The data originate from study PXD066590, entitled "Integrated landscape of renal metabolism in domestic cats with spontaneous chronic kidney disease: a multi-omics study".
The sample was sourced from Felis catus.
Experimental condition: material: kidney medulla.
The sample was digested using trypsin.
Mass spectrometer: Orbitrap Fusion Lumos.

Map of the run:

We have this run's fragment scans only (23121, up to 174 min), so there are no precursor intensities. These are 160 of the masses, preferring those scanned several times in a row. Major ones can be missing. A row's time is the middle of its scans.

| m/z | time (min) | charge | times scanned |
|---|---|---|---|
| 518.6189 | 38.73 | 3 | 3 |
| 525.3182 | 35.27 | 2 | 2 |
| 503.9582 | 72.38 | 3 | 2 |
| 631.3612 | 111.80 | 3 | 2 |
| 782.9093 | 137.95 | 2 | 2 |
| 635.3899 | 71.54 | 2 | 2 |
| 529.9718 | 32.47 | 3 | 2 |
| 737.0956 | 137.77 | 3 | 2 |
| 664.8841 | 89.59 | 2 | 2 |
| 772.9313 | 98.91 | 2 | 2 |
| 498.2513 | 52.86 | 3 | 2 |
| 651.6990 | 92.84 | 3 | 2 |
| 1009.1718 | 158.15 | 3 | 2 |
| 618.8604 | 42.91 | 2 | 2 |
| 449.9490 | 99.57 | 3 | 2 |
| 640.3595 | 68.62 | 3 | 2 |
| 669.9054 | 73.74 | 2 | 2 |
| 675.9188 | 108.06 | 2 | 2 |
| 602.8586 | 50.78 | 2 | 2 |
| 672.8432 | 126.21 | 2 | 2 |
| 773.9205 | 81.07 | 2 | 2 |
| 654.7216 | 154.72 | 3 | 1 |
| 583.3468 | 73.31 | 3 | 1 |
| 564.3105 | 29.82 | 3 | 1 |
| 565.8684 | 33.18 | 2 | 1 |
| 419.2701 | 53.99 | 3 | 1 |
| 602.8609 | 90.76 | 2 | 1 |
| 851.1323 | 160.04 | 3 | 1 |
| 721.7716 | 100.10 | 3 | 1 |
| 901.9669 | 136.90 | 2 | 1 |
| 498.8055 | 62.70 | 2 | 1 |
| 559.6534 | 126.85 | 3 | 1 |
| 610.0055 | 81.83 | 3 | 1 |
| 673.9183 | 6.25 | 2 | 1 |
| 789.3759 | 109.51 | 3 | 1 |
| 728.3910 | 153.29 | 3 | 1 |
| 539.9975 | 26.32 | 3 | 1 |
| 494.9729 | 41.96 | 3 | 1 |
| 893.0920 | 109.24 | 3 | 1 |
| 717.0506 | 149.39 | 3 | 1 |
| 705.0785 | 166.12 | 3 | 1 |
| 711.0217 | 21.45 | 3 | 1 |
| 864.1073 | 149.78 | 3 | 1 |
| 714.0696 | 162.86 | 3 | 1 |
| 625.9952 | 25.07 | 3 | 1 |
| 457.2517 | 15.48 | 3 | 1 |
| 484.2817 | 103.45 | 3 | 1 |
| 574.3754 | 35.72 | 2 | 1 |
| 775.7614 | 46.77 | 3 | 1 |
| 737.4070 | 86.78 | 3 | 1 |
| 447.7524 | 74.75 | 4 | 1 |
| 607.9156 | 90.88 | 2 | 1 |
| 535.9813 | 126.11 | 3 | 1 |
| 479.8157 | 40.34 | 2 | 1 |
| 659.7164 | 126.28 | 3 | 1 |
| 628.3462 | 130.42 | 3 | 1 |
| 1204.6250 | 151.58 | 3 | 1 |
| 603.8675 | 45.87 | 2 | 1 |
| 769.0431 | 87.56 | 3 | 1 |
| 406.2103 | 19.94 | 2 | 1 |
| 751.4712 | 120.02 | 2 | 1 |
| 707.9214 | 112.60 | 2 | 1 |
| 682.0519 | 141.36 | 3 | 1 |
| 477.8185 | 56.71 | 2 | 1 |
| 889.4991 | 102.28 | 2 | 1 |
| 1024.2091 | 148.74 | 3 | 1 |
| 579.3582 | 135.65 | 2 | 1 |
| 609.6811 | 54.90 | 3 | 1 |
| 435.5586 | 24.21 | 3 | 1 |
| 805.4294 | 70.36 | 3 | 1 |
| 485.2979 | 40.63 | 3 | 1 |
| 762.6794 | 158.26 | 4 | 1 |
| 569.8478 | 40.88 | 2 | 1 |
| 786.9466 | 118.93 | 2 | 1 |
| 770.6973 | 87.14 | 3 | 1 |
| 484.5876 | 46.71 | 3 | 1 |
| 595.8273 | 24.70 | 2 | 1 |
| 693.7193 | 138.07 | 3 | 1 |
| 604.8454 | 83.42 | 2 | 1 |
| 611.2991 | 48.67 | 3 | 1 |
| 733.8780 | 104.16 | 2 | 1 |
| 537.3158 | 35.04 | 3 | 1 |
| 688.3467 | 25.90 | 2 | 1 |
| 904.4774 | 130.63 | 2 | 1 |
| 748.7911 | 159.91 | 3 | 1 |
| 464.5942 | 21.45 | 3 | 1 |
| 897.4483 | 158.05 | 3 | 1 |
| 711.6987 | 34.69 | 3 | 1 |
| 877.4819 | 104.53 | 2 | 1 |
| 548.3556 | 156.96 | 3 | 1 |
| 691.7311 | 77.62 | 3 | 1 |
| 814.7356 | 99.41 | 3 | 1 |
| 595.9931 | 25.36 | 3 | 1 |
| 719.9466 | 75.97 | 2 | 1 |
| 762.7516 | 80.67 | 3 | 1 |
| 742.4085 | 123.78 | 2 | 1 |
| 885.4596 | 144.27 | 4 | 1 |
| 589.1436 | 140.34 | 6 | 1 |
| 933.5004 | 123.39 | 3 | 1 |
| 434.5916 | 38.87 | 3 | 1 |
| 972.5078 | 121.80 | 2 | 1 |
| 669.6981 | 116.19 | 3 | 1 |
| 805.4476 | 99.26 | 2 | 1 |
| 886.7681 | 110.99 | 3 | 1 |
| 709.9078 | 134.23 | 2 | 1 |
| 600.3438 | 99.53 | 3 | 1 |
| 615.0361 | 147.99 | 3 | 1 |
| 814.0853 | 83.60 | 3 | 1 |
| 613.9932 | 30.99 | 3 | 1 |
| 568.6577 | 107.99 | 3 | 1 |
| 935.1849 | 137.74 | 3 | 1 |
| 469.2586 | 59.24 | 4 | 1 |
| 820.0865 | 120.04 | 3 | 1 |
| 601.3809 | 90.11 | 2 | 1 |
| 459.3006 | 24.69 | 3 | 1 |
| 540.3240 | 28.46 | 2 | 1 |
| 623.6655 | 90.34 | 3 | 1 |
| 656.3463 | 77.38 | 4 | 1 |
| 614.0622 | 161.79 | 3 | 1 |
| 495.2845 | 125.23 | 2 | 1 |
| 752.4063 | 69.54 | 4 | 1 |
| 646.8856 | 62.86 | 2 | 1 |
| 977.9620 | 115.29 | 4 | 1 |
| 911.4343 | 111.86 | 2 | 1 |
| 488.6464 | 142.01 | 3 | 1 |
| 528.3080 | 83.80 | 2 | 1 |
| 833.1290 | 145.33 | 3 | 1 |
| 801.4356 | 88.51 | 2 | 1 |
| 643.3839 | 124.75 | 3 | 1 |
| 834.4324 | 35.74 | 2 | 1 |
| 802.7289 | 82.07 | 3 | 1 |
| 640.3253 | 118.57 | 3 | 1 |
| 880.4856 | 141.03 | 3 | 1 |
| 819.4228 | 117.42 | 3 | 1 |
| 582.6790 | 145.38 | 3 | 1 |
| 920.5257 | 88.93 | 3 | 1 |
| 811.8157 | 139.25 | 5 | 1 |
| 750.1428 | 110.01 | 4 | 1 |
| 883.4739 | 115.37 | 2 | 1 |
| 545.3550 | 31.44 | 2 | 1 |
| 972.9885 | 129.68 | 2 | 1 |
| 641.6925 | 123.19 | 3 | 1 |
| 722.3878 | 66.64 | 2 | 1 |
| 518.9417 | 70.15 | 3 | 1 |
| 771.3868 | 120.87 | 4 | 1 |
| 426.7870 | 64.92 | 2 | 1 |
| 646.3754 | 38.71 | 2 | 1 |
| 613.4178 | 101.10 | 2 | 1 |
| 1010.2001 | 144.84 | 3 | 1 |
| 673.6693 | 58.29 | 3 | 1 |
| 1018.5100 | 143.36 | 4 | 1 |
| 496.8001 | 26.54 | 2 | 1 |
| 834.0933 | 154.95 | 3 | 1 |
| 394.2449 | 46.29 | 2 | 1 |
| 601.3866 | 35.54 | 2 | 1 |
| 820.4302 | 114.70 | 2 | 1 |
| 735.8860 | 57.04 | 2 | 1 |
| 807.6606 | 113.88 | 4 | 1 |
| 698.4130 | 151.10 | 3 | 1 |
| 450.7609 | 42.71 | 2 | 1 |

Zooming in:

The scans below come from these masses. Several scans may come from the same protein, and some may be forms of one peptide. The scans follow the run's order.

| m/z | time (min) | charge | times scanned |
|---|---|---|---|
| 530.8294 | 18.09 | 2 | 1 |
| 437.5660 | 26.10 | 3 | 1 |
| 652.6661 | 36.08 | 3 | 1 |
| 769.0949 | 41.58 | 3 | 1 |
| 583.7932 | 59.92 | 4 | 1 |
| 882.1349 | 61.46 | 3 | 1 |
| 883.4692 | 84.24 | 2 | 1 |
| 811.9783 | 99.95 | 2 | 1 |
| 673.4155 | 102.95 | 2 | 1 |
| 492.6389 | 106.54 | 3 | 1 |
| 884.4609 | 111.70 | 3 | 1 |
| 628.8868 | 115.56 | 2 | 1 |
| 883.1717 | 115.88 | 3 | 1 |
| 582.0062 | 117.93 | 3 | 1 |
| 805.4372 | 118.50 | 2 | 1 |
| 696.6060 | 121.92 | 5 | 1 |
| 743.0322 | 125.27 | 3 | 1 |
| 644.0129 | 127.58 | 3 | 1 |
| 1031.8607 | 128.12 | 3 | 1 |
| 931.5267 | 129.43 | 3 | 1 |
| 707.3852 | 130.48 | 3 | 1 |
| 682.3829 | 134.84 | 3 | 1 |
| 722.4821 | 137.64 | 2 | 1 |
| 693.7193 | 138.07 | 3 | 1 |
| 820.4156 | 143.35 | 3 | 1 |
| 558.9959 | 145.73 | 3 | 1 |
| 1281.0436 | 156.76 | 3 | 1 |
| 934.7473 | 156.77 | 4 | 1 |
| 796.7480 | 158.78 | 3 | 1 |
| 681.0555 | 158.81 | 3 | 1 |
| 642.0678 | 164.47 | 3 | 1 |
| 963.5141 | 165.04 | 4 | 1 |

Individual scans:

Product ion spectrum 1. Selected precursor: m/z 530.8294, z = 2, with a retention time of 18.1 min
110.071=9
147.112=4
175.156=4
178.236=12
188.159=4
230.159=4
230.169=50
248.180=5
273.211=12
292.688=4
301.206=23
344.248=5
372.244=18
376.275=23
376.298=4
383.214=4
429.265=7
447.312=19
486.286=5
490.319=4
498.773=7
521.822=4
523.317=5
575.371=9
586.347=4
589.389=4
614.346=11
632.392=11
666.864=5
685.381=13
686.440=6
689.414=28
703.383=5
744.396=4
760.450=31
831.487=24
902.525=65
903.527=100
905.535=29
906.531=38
Ions assigned: 376.275 [y1] | 575.371 [y4] | 689.414 [y5] | 760.450 [y6] | 301.206 [b1] | 372.244 [b2] | 486.286 [b3] | 685.381 [b6] | 273.211 [a1] | 344.248 [a2] | 521.822 [prec-H2O++] | 230.169 [tag ion]
Candidate: (tmt)-AANAAGK(tmt)
Estimated confidence: 0.55
Not ruled out: (tmt)-AANAGAK(tmt) - 0.30
From: Fcf2 pre-rRNA processing C-terminal domain-containing protein (DNTTIP2, A0ABI7XWS8), if the peptide is right

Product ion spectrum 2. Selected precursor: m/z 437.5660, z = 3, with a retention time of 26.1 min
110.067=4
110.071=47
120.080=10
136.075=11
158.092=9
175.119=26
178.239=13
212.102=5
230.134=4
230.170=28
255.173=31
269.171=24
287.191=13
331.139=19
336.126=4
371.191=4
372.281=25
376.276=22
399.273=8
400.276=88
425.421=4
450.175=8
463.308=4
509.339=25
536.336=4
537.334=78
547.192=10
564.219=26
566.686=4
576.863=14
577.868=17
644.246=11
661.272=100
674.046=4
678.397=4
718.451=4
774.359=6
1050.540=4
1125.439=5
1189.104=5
Ions assigned: 175.119 [y1] | 450.175 [y3] | 564.219 [y4] | 661.272 [y5] | 331.139 [y5++] | 774.359 [y6] | 287.191 [b1] | 400.276 [b2] | 537.334 [b3] | 269.171 [b3++] | 158.092 [y1-NH3] | 547.192 [y4-NH3] | 644.246 [y5-NH3] | 372.281 [a2] | 509.339 [a3] | 212.102 [int PN] | 110.071 [Imm-H] | 230.170 [tag ion]
Candidate: (tmt)-GIHIPNC(cam)DR
Estimated confidence: 0.99
From: Insulin-like growth factor-binding protein 3 (IGFBP3, A0ABI7X3Y3)

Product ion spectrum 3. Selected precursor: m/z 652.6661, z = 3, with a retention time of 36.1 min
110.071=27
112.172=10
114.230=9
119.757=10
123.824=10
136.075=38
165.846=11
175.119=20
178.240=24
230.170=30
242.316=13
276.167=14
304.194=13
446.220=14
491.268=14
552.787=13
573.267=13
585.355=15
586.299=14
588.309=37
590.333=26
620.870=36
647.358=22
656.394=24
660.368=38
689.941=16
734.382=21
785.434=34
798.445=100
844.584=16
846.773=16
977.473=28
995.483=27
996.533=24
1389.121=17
Ions assigned: 175.119 [y1] | 588.309 [y6] | 798.445 [y8] | 491.268 [b3] | 590.333 [b4] | 647.358 [b5] | 734.382 [b6] | 995.483 [b9] | 977.473 [b9-H2O] | 136.075 [Imm-Y] | 230.170 [tag ion]
Candidate: (tmt)-SSSVGSSSSYPISPAASR
Estimated confidence: 0.90
From: Plectin (PYGM, A0ABI7VTX6)

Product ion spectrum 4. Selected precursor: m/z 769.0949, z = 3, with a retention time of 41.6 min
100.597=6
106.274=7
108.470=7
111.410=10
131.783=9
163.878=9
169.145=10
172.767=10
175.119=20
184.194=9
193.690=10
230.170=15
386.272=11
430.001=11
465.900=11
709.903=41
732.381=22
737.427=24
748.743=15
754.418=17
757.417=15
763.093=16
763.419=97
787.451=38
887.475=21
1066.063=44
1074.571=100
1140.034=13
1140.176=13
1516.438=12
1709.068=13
Ions assigned: 175.119 [y1] | 732.381 [y6] | 709.903 [y10++] | 386.272 [b1] | 887.475 [b6] | 787.451 [b10++] | 763.093 [prec-H2O+++] | 763.419 [prec-NH3+++] | 230.170 [tag ion]
Candidate: (tmt)-RETGVDLTK(tmt)DNMALQR
Estimated confidence: 0.90
From: Stress-70 protein, mitochondrial (HSPA9, A0ABI7Z9Y6)

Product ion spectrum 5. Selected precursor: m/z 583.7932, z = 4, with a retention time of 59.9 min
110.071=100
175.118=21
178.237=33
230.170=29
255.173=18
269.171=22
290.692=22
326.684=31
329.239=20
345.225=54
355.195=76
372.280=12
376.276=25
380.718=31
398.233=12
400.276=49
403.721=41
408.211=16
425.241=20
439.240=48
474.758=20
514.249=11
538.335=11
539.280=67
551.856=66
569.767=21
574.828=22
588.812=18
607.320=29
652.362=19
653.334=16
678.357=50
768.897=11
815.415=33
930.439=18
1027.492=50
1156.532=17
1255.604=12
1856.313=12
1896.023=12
Ions assigned: 175.118 [y1] | 345.225 [y3] | 607.320 [y5] | 678.357 [y6] | 815.415 [y7] | 408.211 [y7++] | 930.439 [y8] | 1027.492 [y9] | 514.249 [y9++] | 1156.532 [y10] | 1255.604 [y11] | 329.239 [b1] | 400.276 [b2] | 269.171 [b3++] | 652.362 [b4] | 326.684 [b4++] | 355.195 [b5++] | 403.721 [b6++] | 439.240 [b7++] | 474.758 [b8++] | 539.280 [b9++] | 588.812 [b10++] | 653.334 [b11++] | 569.767 [y10-H2O++] | 372.280 [a2] | 110.071 [Imm-H] | 230.170 [tag ion]
Candidate: (tmt)-VAHDGPAAEVEPDHAFDGLR
Estimated confidence: 0.99
From: Plectin (PYGM, A0ABI7VTX6)

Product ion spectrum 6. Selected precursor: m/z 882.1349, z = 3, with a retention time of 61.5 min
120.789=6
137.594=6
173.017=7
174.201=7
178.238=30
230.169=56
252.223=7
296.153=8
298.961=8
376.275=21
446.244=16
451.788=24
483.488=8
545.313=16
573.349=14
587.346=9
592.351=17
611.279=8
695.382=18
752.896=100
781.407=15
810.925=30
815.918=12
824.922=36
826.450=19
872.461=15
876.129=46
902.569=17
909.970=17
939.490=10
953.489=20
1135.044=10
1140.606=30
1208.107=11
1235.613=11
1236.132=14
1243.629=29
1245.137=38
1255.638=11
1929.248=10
Ions assigned: 376.275 [y1] | 592.351 [y3] | 826.450 [y5] | 1140.606 [y9] | 1255.638 [y10] | 446.244 [b2] | 545.313 [b3] | 902.569 [b4] | 451.788 [b4++] | 587.346 [b7++] | 695.382 [b9++] | 752.896 [b10++] | 781.407 [b11++] | 824.922 [b12++] | 909.970 [b14++] | 953.489 [b15++] | 815.918 [b12-H2O++] | 872.461 [b13-H2O++] | 876.129 [prec-H2O+++] | 230.169 [tag ion]
Candidate: (tmt)-SEVK(tmt)PSSSEDGSLGSFSEK(tmt)
Estimated confidence: 0.99
From: ER membrane protein complex subunit 1 (EMC1, A0ABI7ZPV3)

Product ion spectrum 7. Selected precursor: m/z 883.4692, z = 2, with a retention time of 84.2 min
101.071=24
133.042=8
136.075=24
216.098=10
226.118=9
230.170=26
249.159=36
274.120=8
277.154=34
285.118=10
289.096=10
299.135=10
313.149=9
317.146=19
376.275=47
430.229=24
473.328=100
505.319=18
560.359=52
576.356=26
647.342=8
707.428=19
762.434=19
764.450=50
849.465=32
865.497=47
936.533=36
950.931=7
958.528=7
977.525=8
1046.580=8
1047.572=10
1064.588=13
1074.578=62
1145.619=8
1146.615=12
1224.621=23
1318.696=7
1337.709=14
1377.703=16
Ions assigned: none made
Candidate: unidentified

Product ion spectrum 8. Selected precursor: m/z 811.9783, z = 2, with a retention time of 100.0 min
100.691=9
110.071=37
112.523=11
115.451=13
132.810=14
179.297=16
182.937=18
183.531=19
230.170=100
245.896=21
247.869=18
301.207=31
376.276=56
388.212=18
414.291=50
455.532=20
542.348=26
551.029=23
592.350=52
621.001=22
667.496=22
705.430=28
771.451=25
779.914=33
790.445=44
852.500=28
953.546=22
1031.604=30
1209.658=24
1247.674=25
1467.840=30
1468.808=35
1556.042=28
Ions assigned: 376.276 [y1] | 592.350 [y3] | 705.430 [y4] | 852.500 [y5] | 953.546 [y6] | 1209.658 [y8] | 301.207 [b1] | 414.291 [b2] | 542.348 [b3] | 771.451 [b5] | 1031.604 [b7] | 1247.674 [b9] | 230.170 [tag ion]
Candidate: (tmt)-ALQQTFLSEK(tmt)
Estimated confidence: 0.99
From: Plectin (PYGM, A0ABI7VTX6)

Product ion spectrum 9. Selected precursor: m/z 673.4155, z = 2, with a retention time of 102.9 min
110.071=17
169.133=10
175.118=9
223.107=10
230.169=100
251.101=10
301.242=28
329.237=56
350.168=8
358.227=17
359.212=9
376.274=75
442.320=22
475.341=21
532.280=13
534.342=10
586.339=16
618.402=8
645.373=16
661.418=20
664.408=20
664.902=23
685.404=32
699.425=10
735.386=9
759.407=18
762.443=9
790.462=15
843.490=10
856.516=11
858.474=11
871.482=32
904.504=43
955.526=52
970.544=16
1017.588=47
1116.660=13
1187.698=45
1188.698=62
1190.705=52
Ions assigned: 376.274 [y1] | 475.341 [y2] | 661.418 [y3] | 790.462 [y4] | 904.504 [y5] | 1017.588 [y6] | 329.237 [b1] | 442.320 [b2] | 685.404 [b4] | 871.482 [b5] | 970.544 [b6] | 301.242 [a1] | 843.490 [a5] | 664.408 [prec-H2O++] | 664.902 [prec-NH3++] | 230.169 [tag ion]
Candidate: (tmt)-VINEWVK(tmt)
Estimated confidence: 0.99
From: Serpin domain-containing protein (SERPINB1, A0ABI7ZJH1)

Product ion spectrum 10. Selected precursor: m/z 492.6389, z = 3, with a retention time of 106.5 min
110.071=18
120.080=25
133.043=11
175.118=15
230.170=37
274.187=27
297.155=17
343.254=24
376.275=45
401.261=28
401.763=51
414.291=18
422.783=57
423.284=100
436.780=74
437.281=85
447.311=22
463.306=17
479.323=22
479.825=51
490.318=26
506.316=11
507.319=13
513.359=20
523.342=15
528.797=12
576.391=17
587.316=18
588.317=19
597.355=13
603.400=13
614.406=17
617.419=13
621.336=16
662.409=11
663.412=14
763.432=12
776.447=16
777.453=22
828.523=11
Ions assigned: 376.275 [y1] | 490.318 [y2] | 603.400 [y3] | 763.432 [y4] | 343.254 [b1] | 414.291 [b2] | 513.359 [b3] | 614.406 [b4] | 133.043 [Imm-C(cam)] | 230.170 [tag ion]
Candidate: (tmt)-LAVTVC(cam)INK(tmt)
Estimated confidence: 0.99
From: 116 kDa U5 small nuclear ribonucleoprotein component (EFTUD2, A0ABI7WSW4)

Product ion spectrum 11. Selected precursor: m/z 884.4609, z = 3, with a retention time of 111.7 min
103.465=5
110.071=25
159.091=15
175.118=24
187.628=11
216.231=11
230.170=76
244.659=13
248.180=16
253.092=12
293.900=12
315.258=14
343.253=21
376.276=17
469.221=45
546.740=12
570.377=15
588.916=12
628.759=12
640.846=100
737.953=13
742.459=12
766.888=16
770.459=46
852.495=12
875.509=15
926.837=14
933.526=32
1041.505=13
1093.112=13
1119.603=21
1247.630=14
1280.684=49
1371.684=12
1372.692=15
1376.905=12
Ions assigned: 175.118 [y1] | 469.221 [y3] | 1280.684 [y8] | 640.846 [y8++] | 766.888 [y10++] | 1041.505 [y14++] | 343.253 [b1] | 570.377 [b3] | 770.459 [b5] | 933.526 [b6] | 1119.603 [b7] | 1371.684 [b9] | 315.258 [a1] | 742.459 [a5] | 253.092 [int HD] | 110.071 [Imm-H] | 159.091 [Imm-W] | 230.170 [tag ion] | 1372.692 [b9 iso1]
Candidate: (tmt)-LVQAEYWHDPIK(tmt)EDMYR
Estimated confidence: 0.99
From: Palmitoyl-protein thioesterase 1 (PPT1, A0ABI8AIZ6)

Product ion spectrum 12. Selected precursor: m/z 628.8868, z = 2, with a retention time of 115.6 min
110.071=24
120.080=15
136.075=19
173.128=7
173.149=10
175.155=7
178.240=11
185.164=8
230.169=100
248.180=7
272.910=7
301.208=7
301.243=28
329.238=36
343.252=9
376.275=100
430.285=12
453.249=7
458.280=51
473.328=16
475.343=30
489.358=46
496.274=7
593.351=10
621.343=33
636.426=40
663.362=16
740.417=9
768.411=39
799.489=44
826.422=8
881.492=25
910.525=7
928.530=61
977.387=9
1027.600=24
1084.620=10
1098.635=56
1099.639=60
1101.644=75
Ions assigned: none made
Candidate: none found

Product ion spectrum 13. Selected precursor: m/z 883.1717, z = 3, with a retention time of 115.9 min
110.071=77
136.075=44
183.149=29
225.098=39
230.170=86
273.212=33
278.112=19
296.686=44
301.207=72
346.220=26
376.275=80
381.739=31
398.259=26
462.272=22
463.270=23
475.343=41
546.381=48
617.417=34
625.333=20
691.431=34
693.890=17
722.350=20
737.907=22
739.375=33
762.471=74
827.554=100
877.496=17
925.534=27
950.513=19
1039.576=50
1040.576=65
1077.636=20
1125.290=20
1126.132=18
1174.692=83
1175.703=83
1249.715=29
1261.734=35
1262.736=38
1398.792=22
Ions assigned: 376.275 [y1] | 475.343 [y2] | 546.381 [y3] | 617.417 [y4] | 827.554 [y6] | 1174.692 [y9] | 1261.734 [y10] | 1398.792 [y11] | 301.207 [b1] | 398.259 [b2] | 691.431 [b5] | 762.471 [b6] | 925.534 [b7] | 1039.576 [b8] | 1249.715 [b10] | 693.890 [b11++] | 273.212 [a1] | 877.496 [prec-NH3+++] | 225.098 [int HS] | 278.112 [int YN] | 462.272 [int PPPVA] | 625.333 [int PPPVAY] | 110.071 [Imm-H] | 136.075 [Imm-Y] | 230.170 [tag ion] | 1040.576 [b8 iso1] | 1175.703 [y9 iso1] | 1262.736 [y10 iso1]
Candidate: (tmt)-APPPVAYNPIHSPSYPLAAVK(tmt)
Estimated confidence: 0.99
From: PDZ domain-containing protein (SYNPO2, A0ABI7XM53)

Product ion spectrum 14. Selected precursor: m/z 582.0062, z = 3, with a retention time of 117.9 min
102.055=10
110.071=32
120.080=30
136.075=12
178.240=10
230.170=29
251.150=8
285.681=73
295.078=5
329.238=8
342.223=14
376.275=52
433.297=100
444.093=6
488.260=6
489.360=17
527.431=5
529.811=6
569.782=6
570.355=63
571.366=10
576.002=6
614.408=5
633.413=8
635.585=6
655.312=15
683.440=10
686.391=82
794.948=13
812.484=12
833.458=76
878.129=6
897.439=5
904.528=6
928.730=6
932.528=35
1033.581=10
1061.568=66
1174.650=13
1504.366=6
Ions assigned: 376.275 [y1] | 433.297 [y2] | 570.355 [y3] | 285.681 [y3++] | 683.440 [y4] | 342.223 [y4++] | 812.484 [y5] | 529.811 [y7++] | 329.238 [b1] | 571.366 [b3] | 686.391 [b4] | 833.458 [b5] | 932.528 [b6] | 1061.568 [b7] | 1174.650 [b8] | 904.528 [a6] | 1033.581 [a7] | 576.002 [prec-H2O+++] | 251.150 [int IH] | 102.055 [Imm-E] | 110.071 [Imm-H] | 120.080 [Imm-F] | 230.170 [tag ion]
Candidate: (tmt)-VLEDFVEIHGK(tmt)
Estimated confidence: 0.99
From: Alpha-crystallin A chain (CRYAA, P68282)

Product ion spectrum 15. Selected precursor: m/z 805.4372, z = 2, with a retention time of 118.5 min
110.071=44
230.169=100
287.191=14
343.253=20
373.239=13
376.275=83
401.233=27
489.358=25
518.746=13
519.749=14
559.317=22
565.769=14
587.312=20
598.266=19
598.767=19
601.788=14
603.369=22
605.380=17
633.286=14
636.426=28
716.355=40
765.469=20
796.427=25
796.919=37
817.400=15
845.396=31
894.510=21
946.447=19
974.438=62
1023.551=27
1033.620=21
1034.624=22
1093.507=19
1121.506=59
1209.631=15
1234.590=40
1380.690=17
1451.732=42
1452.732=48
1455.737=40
Ions assigned: 376.275 [y1] | 489.358 [y2] | 636.426 [y3] | 765.469 [y4] | 894.510 [y5] | 1023.551 [y6] | 1209.631 [y7] | 287.191 [b1] | 401.233 [b2] | 587.312 [b3] | 716.355 [b4] | 845.396 [b5] | 974.438 [b6] | 1121.506 [b7] | 1234.590 [b8] | 373.239 [a2] | 559.317 [a3] | 817.400 [a5] | 946.447 [a6] | 1093.507 [a7] | 796.427 [prec-H2O++] | 796.919 [prec-NH3++] | 230.169 [tag ion]
Candidate: (tmt)-GNWEEEFIK(tmt)
Estimated confidence: 0.99
From: Serpin domain-containing protein (SERPINB1, A0ABI7ZJH1)

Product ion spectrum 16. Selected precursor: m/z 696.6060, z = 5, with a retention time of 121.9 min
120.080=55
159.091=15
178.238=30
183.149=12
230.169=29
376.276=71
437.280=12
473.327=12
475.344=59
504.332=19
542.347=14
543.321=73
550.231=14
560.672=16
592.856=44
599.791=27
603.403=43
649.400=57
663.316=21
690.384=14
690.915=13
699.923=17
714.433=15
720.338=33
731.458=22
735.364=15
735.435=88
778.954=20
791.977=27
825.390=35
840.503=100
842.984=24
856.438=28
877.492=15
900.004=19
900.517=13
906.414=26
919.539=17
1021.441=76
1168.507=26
Ions assigned: none made
Candidate: unassigned

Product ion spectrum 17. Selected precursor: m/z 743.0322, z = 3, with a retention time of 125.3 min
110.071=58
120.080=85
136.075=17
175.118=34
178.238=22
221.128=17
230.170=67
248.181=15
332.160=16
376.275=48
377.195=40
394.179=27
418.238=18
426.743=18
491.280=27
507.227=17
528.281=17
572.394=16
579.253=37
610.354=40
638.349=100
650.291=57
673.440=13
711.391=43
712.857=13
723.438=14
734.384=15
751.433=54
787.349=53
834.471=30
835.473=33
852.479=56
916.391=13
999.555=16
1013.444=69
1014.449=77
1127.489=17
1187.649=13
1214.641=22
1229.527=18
Ions assigned: 175.118 [y1] | 377.195 [y3] | 579.253 [y5] | 650.291 [y6] | 787.349 [y7] | 394.179 [y7++] | 916.391 [y8] | 1013.444 [y9] | 507.227 [y9++] | 1127.489 [y10] | 491.280 [b3] | 638.349 [b4] | 751.433 [b5] | 852.479 [b6] | 999.555 [b7] | 1214.641 [b9] | 834.471 [b6-H2O] | 610.354 [a4] | 723.438 [a5] | 110.071 [Imm-H] | 120.080 [Imm-F] | 230.170 [tag ion] | 1014.449 [y9 iso1]
Candidate: (tmt)-GFGFITFTNPEHASDAMR
Estimated confidence: 0.99
From: RRM domain-containing protein (A0ABI7WAP6)

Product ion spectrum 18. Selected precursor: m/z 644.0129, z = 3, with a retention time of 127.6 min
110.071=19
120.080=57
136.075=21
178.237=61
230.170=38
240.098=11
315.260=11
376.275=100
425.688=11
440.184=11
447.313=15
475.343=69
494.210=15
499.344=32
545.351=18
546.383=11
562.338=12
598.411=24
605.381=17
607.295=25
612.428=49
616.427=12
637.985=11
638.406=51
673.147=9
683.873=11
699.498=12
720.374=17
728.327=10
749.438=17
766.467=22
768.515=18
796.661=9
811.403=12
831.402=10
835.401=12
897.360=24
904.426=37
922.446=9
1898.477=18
Ions assigned: 376.275 [y1] | 475.343 [y2] | 638.406 [y3] | 766.467 [y4] | 494.210 [b4] | 607.295 [b5] | 720.374 [b6] | 835.401 [b7] | 922.446 [b8] | 749.438 [y4-NH3] | 904.426 [b8-H2O] | 110.071 [Imm-H] | 136.075 [Imm-Y] | 230.170 [tag ion]
Candidate: NHQNLLDSLEQYVK(tmt)
Estimated confidence: 0.99
From: ubiquitinyl hydrolase 1 (USP9X, A0ABI7VT63)

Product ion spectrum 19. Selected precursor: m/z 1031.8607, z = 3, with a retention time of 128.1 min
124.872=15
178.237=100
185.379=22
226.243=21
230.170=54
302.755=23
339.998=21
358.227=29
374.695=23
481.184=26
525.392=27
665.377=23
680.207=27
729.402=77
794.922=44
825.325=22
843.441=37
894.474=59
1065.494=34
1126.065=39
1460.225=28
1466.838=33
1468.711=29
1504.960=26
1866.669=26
Ions assigned: 1065.494 [y9] | 1126.065 [y17++] | 358.227 [b1] | 843.441 [b5] | 665.377 [b7++] | 729.402 [b8++] | 794.922 [b9++] | 894.474 [b11++] | 1460.225 [b21++] | 230.170 [tag ion]
Candidate: (tmt)-QLQEDK(tmt)EQMAQQLAEETQGFQR
Estimated confidence: 0.90
From: Plectin (PYGM, A0ABI7VTX6)

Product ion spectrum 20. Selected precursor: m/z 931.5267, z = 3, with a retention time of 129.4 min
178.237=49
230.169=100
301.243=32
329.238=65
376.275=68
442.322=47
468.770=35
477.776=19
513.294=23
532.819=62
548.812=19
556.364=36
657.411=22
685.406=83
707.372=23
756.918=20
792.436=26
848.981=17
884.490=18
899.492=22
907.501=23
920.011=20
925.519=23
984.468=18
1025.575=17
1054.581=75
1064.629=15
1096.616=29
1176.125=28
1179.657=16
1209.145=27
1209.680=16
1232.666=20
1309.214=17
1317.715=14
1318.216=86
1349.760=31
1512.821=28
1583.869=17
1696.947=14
Ions assigned: 376.275 [y1] | 707.372 [y4] | 1064.629 [y5] | 532.819 [y5++] | 1179.657 [y6] | 1349.760 [y8] | 1512.821 [y9] | 756.918 [y9++] | 1583.869 [y10] | 792.436 [y10++] | 1696.947 [y11] | 848.981 [y11++] | 884.490 [y12++] | 920.011 [y13++] | 1054.581 [y16++] | 1176.125 [y18++] | 1232.666 [y19++] | 329.238 [b1] | 442.322 [b2] | 556.364 [b3] | 685.406 [b4] | 1025.575 [b8] | 1096.616 [b9] | 1209.145 [b19++] | 301.243 [a1] | 657.411 [a4] | 925.519 [prec-H2O+++] | 230.169 [tag ion]
Candidate: (tmt)-VINEPTAAALAYGLDK(tmt)SEDK(tmt)
Estimated confidence: 0.99
From: Stress-70 protein, mitochondrial (HSPA9, A0ABI7Z9Y6)

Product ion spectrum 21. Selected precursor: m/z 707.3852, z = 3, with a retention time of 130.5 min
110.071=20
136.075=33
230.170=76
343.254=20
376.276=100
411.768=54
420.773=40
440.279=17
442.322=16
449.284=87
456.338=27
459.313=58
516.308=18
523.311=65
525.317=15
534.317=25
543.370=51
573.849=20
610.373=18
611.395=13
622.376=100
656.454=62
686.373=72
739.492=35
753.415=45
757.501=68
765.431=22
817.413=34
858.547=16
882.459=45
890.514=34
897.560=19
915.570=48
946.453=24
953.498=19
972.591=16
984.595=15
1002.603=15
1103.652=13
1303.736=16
Ions assigned: 376.276 [y1] | 523.311 [y2] | 686.373 [y3] | 817.413 [y4] | 946.453 [y5] | 343.254 [b1] | 456.338 [b2] | 543.370 [b3] | 656.454 [b4] | 757.501 [b5] | 858.547 [b6] | 915.570 [b7] | 1002.603 [b8] | 1103.652 [b9] | 1303.736 [b11] | 459.313 [y2-CH4SO] | 622.376 [y3-CH4SO] | 753.415 [y4-CH4SO] | 882.459 [y5-CH4SO] | 953.498 [y6-CH4SO] | 739.492 [b5-H2O] | 897.560 [b7-H2O] | 984.595 [b8-H2O] | 136.075 [Imm-Y] | 230.170 [tag ion]
Candidate: (tmt)-LLSLTTGSTAEMYM(ox)K(tmt)
Estimated confidence: 0.99
From: N-ribosyldihydronicotinamide:quinone dehydrogenase 2 (NQO2, A0ABI7XSZ0)

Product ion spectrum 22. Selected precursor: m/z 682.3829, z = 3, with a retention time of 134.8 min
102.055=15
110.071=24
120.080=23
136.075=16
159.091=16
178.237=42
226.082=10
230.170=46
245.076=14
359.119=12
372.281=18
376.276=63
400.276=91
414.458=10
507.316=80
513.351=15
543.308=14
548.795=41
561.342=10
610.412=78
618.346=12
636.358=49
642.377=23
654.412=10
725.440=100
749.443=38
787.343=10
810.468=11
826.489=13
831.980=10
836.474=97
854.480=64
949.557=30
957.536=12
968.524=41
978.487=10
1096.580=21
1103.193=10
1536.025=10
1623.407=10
Ions assigned: 376.276 [y1] | 507.316 [y2] | 636.358 [y3] | 749.443 [y4] | 836.474 [y5] | 949.557 [y6] | 400.276 [b2] | 610.412 [b4] | 725.440 [b5] | 854.480 [b6] | 968.524 [b7] | 1096.580 [b8] | 618.346 [y3-H2O] | 372.281 [a2] | 826.489 [a6] | 245.076 [int DE] | 359.119 [int DEN] | 102.055 [Imm-E] | 230.170 [tag ion]
Candidate: (tmt)-GLPIDENQLSLEMK(tmt)
Estimated confidence: 0.99
From: Neprilysin (MME, A0ABI7WS94)

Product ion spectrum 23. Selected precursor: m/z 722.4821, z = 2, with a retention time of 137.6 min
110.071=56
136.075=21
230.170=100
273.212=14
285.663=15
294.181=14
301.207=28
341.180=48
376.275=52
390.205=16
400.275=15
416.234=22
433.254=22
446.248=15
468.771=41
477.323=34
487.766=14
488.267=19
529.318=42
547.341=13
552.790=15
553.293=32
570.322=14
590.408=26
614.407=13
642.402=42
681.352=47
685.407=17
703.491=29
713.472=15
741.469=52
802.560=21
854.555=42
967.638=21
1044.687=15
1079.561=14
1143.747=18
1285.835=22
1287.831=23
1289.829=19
Ions assigned: 376.275 [y1] | 477.323 [y2] | 590.408 [y3] | 703.491 [y4] | 802.560 [y5] | 1044.687 [y7] | 1143.747 [y8] | 301.207 [b1] | 400.275 [b2] | 529.318 [b3] | 642.402 [b4] | 741.469 [b5] | 854.555 [b6] | 967.638 [b7] | 273.212 [a1] | 614.407 [a4] | 713.472 [prec-H2O++] | 230.170 [tag ion]
Candidate: (tmt)-AVELVLLTK(tmt)
Estimated confidence: 0.99
From: Albumin domain-containing protein (LOC101095098, A0ABI7XF01)

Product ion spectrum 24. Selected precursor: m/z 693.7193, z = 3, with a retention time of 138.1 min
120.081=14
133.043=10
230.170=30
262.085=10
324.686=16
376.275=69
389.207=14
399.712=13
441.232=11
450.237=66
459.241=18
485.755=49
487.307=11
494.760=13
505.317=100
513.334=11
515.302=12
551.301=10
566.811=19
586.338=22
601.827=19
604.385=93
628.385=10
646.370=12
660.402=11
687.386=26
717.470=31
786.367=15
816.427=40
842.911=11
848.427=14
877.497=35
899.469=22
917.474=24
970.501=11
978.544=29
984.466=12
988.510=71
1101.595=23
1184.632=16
Ions assigned: 376.275 [y1] | 505.317 [y2] | 604.385 [y3] | 717.470 [y4] | 877.497 [y5] | 978.544 [y6] | 515.302 [b3] | 586.338 [b4] | 687.386 [b5] | 816.427 [b6] | 917.474 [b7] | 988.510 [b8] | 1101.595 [b9] | 899.469 [b7-H2O] | 970.501 [b8-H2O] | 1184.632 [b10-H2O] | 487.307 [a3] | 262.085 [int TC(cam)] | 133.043 [Imm-C(cam)] | 230.170 [tag ion]
Candidate: (tmt)-VGEATETALTC(cam)LVEK(tmt)
Estimated confidence: 0.99
From: a variant or close relative of Sarcoplasmic/endoplasmic reticulum calcium ATPase 2 (ATP2A2, Q00779)

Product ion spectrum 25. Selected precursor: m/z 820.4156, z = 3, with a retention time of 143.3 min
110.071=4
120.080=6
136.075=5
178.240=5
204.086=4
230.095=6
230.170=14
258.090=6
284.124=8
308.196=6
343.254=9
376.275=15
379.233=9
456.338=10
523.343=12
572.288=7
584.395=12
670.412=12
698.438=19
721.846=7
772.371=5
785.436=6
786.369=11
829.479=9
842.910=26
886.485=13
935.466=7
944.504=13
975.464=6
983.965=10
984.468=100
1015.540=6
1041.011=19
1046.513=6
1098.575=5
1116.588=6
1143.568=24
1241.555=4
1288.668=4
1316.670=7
Ions assigned: 376.275 [y1] | 523.343 [y2] | 670.412 [y3] | 785.436 [y4] | 886.485 [y5] | 1046.513 [y6] | 1143.568 [y7] | 572.288 [y7++] | 343.254 [b1] | 456.338 [b2] | 584.395 [b3] | 698.438 [b4] | 829.479 [b5] | 944.504 [b6] | 1015.540 [b7] | 1116.588 [b8] | 1316.670 [b10] | 1098.575 [b8-H2O] | 1288.668 [a10] | 230.095 [int PC(cam)-CO] | 258.090 [int PC(cam)] | 120.080 [Imm-F] | 230.170 [tag ion]
Candidate: (tmt)-LIQNMDATAEPC(cam)TDFFK(tmt)
Estimated confidence: 0.99
From: Neprilysin (MME, A0ABI7WS94)

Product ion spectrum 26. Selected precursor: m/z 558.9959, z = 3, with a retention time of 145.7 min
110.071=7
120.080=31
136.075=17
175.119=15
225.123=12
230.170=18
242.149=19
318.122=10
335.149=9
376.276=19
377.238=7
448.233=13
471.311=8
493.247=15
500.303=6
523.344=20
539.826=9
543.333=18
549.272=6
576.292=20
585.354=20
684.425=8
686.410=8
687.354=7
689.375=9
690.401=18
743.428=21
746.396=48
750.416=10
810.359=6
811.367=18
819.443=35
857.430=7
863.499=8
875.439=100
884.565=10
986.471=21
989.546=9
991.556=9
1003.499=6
Ions assigned: 175.119 [y1] | 750.416 [y6] | 863.499 [y7] | 991.556 [y8] | 471.311 [b2] | 585.354 [b3] | 684.425 [b4] | 549.272 [y4-NH3] | 136.075 [Imm-Y] | 230.170 [tag ion]
Candidate: (tmt)-LQNVQIALDYLR
Estimated confidence: 0.99
From: Plectin (PYGM, A0ABI7VTX6)

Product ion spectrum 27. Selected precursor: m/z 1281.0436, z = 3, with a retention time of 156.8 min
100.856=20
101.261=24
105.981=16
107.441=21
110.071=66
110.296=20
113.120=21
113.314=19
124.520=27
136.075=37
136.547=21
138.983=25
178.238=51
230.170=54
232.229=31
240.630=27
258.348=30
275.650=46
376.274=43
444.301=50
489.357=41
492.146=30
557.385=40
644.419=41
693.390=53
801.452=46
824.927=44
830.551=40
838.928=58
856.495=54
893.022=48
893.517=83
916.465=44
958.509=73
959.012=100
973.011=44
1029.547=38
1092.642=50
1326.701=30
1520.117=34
Ions assigned: 376.274 [y1] | 489.357 [y2] | 830.551 [y5] | 1092.642 [y7] | 893.022 [y14++] | 444.301 [b2] | 557.385 [b3] | 644.419 [b4] | 856.495 [b6] | 838.928 [b14++] | 110.071 [Imm-H] | 136.075 [Imm-Y] | 230.170 [tag ion] | 893.517 [y14++ iso1]
Candidate: (tmt)-LTISPDYAYGATGHPGIIPPNATLVFDVELLK(tmt)
Estimated confidence: 0.90
From: peptidylprolyl isomerase (A0ABI8AG21)

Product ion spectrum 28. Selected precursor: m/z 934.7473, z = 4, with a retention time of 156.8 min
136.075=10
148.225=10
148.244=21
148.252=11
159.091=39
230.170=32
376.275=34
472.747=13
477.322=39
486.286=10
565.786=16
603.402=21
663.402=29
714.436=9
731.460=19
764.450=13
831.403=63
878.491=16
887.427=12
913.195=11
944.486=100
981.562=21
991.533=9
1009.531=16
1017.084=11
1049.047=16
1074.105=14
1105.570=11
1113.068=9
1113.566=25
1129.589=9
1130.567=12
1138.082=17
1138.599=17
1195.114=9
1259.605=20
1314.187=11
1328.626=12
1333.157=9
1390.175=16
Ions assigned: 376.275 [y1] | 603.402 [y3] | 731.460 [y4] | 1105.570 [b7] | 991.533 [b12++] | 1049.047 [b13++] | 1113.566 [b14++] | 1333.157 [b17++] | 1390.175 [b18++] | 714.436 [y4-NH3] | 136.075 [Imm-Y] | 230.170 [tag ion]
Candidate: (tmt)-LNNEYLELNYK(tmt)EDEYFENIIQNLK(tmt)
Estimated confidence: 0.90
From: Neprilysin (MME, A0ABI7WS94)
Likely interfering peptide: (tmt)-NAATEDLWESLENASGK(tmt)PIAAVMNTWTK(tmt) [z=4] - 477.322 [y2] | 486.286 [b3] | 663.402 [y3] | 764.450 [y4] | 831.403 [b6] | 878.491 [y5] | 944.486 [b7] | 1009.531 [y6] | 1130.567 [b8] | 1259.605 [b9]

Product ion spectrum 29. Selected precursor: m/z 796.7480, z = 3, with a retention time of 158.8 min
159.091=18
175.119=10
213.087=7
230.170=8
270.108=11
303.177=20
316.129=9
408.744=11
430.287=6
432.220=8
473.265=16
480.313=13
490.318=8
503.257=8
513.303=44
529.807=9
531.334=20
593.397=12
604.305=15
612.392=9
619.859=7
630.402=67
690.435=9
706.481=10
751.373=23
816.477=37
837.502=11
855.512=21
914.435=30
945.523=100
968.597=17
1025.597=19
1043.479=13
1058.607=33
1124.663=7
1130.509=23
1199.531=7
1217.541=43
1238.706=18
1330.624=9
Ions assigned: 175.119 [y1] | 303.177 [y2] | 432.220 [y3] | 503.257 [y4] | 604.305 [y5] | 751.373 [y6] | 914.435 [y7] | 1043.479 [y8] | 1130.509 [y9] | 1217.541 [y10] | 1330.624 [y11] | 430.287 [b2] | 531.334 [b3] | 630.402 [b4] | 816.477 [b5] | 945.523 [b6] | 1058.607 [b7] | 1199.531 [y10-H2O] | 612.392 [b4-H2O] | 316.129 [int WE] | 159.091 [Imm-W] | 230.170 [tag ion]
Candidate: (tmt)-TVTVWELLSSEYFTAEQR
Estimated confidence: 0.99
From: Plectin (PYGM, A0ABI7VTX6)

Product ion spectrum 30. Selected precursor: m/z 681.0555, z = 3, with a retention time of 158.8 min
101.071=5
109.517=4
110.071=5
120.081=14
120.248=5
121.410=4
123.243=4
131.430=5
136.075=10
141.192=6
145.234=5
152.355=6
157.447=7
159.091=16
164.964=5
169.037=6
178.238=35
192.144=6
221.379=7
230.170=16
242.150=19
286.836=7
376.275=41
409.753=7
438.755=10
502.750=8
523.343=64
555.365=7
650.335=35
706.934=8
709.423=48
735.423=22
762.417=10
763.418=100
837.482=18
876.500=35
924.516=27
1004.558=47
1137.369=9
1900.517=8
Ions assigned: 376.275 [y1] | 523.343 [y2] | 709.423 [y3] | 837.482 [y4] | 924.516 [y5] | 650.335 [b4] | 763.418 [b5] | 876.500 [b6] | 1004.558 [b7] | 735.423 [a5] | 242.150 [int LQ] | 101.071 [Imm-Q] | 120.081 [Imm-F] | 159.091 [Imm-W] | 230.170 [tag ion]
Candidate: (tmt)-FESGILQLSQWFK(tmt)
Estimated confidence: 0.99
From: Prostaglandin reductase 2 (PTGR2, A0ABI8A830)

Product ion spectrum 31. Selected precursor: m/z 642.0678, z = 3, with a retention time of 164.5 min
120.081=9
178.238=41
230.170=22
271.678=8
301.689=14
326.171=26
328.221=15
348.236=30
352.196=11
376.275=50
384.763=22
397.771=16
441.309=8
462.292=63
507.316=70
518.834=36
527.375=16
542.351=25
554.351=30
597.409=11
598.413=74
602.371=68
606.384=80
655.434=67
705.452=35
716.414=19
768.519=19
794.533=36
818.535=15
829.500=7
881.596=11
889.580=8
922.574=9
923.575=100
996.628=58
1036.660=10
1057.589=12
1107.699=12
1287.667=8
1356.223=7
Ions assigned: 376.275 [y1] | 602.371 [y3] | 301.689 [y3++] | 716.414 [y4] | 829.500 [y5] | 542.351 [b3] | 655.434 [b4] | 768.519 [b5] | 881.596 [b6] | 996.628 [b7] | 230.170 [tag ion]
Candidate: (tmt)-ALQLILDVLNPEK(tmt)
Estimated confidence: 0.99
From: MYB binding protein 1a (MYBBP1A, A0ABI8AC58)
Likely interfering peptide: (tmt)-ILAAPVELALVVMK(tmt) [z=3] - 507.316 [y2] | 527.375 [b3] | 598.413 [b4] | 606.384 [y3] | 705.452 [y4] | 794.533 [b6] | 818.535 [y5] | 923.575 [b7] | 1036.660 [b8] | 1107.699 [b9]

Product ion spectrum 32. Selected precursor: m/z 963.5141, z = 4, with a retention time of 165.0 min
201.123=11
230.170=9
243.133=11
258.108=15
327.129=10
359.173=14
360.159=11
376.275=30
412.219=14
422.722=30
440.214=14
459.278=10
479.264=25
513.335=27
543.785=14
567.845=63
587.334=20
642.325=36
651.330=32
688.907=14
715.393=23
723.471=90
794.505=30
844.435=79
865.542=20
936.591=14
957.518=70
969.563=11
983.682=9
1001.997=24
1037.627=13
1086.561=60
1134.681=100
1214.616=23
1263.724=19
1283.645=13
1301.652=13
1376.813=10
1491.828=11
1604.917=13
Ions assigned: 376.275 [y1] | 513.335 [y2] | 723.471 [y4] | 794.505 [y5] | 865.542 [y6] | 1037.627 [y8] | 1134.681 [y9] | 567.845 [y9++] | 1263.724 [y10] | 1376.813 [y11] | 688.907 [y11++] | 1491.828 [y12] | 1604.917 [y13] | 459.278 [b3] | 587.334 [b4] | 715.393 [b5] | 844.435 [b6] | 957.518 [b7] | 1086.561 [b8] | 1214.616 [b9] | 1301.652 [b10] | 1283.645 [b10-H2O] | 201.123 [int SI] | 243.133 [int EI] | 258.108 [int QE] | 359.173 [int LNM] | 360.159 [int MLD] | 412.219 [int PTAAA] | 230.170 [tag ion]
Candidate: (tmt)-AASQQEIEQSIETLNMLMLDLEPTAAAPLHK(tmt)
Estimated confidence: 0.99
From: Tensin 1 (TNS1, A0ABI7Y9K7)

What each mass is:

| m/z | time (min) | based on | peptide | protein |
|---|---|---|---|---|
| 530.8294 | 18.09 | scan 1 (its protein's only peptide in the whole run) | (tmt)-AANAAGK(tmt) (uncertain) | DNTTIP2, if the peptide is right (rests on one peptide) |
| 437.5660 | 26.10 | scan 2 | (tmt)-GIHIPNC(cam)DR | IGFBP3 |
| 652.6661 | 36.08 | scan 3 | (tmt)-SSSVGSSSSYPISPAASR | PYGM |
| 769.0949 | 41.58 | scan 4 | (tmt)-RETGVDLTK(tmt)DNMALQR | HSPA9 |
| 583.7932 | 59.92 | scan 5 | (tmt)-VAHDGPAAEVEPDHAFDGLR | PYGM |
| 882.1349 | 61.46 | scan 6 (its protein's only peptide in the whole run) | (tmt)-SEVK(tmt)PSSSEDGSLGSFSEK(tmt) | EMC1 (rests on one peptide) |
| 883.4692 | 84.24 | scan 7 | unknown | - |
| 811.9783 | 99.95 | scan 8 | (tmt)-ALQQTFLSEK(tmt) | PYGM |
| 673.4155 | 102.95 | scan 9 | (tmt)-VINEWVK(tmt) | SERPINB1 |
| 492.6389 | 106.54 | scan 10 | (tmt)-LAVTVC(cam)INK(tmt) | EFTUD2 |
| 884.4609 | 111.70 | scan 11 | (tmt)-LVQAEYWHDPIK(tmt)EDMYR | PPT1 |
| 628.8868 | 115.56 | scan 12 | unknown | - |
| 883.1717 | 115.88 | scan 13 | (tmt)-APPPVAYNPIHSPSYPLAAVK(tmt) | SYNPO2 |
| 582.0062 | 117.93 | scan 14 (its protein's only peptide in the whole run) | (tmt)-VLEDFVEIHGK(tmt) | CRYAA (rests on one peptide) |
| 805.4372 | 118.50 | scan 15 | (tmt)-GNWEEEFIK(tmt) | SERPINB1 |
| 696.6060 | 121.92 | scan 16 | unknown | - |
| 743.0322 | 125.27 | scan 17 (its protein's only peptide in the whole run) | (tmt)-GFGFITFTNPEHASDAMR | RRM domain-containing protein (A0ABI7WAP6) (rests on one peptide) |
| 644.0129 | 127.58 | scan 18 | NHQNLLDSLEQYVK(tmt) | USP9X |
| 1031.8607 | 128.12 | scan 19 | (tmt)-QLQEDK(tmt)EQMAQQLAEETQGFQR | PYGM |
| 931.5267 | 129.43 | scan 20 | (tmt)-VINEPTAAALAYGLDK(tmt)SEDK(tmt) | HSPA9 |
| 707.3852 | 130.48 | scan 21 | (tmt)-LLSLTTGSTAEMYM(ox)K(tmt) | NQO2 |
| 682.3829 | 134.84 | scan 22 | (tmt)-GLPIDENQLSLEMK(tmt) | MME |
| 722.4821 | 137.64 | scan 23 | (tmt)-AVELVLLTK(tmt) | Albumin domain-containing protein (A0ABI7XF01) |
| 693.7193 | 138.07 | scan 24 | (tmt)-VGEATETALTC(cam)LVEK(tmt) | a variant or close relative of ATP2A2 |
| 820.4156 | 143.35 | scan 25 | (tmt)-LIQNMDATAEPC(cam)TDFFK(tmt) | MME |
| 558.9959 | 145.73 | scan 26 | (tmt)-LQNVQIALDYLR | PYGM |
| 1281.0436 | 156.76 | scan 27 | (tmt)-LTISPDYAYGATGHPGIIPPNATLVFDVELLK(tmt) | peptidylprolyl isomerase (A0ABI8AG21) |
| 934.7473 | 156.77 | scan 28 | (tmt)-LNNEYLELNYK(tmt)EDEYFENIIQNLK(tmt) | MME |
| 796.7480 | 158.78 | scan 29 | (tmt)-TVTVWELLSSEYFTAEQR | PYGM |
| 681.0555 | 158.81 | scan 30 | (tmt)-FESGILQLSQWFK(tmt) | PTGR2 |
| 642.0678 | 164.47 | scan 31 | (tmt)-ALQLILDVLNPEK(tmt) | MYBBP1A |
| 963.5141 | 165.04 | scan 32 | (tmt)-AASQQEIEQSIETLNMLMLDLEPTAAAPLHK(tmt) | TNS1 |

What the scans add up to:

- Scans 3, 5, 8, 19, 26 and 29: 6 peptides of Plectin (PYGM, A0ABI7VTX6). These scans cover residues 489-500, 2731-2752, 2876-2885, 3017-3036, 3636-3653 and 4633-4650 of its 4933 residues.
- Scans 4 and 20: 2 peptides of Stress-70 protein, mitochondrial (HSPA9, A0ABI7Z9Y6). These scans cover residues 219-238 and 292-307 of its 679 residues.
- Scans 9 and 15: 2 peptides of Serpin domain-containing protein (SERPINB1, A0ABI7ZJH1). These scans cover residues 207-213 and 245-253 of its 469 residues.
- Scans 22, 25 and 28: 3 peptides of Neprilysin (MME, A0ABI7WS94). These scans cover residues 68-84, 260-273 and 492-515 of its 749 residues.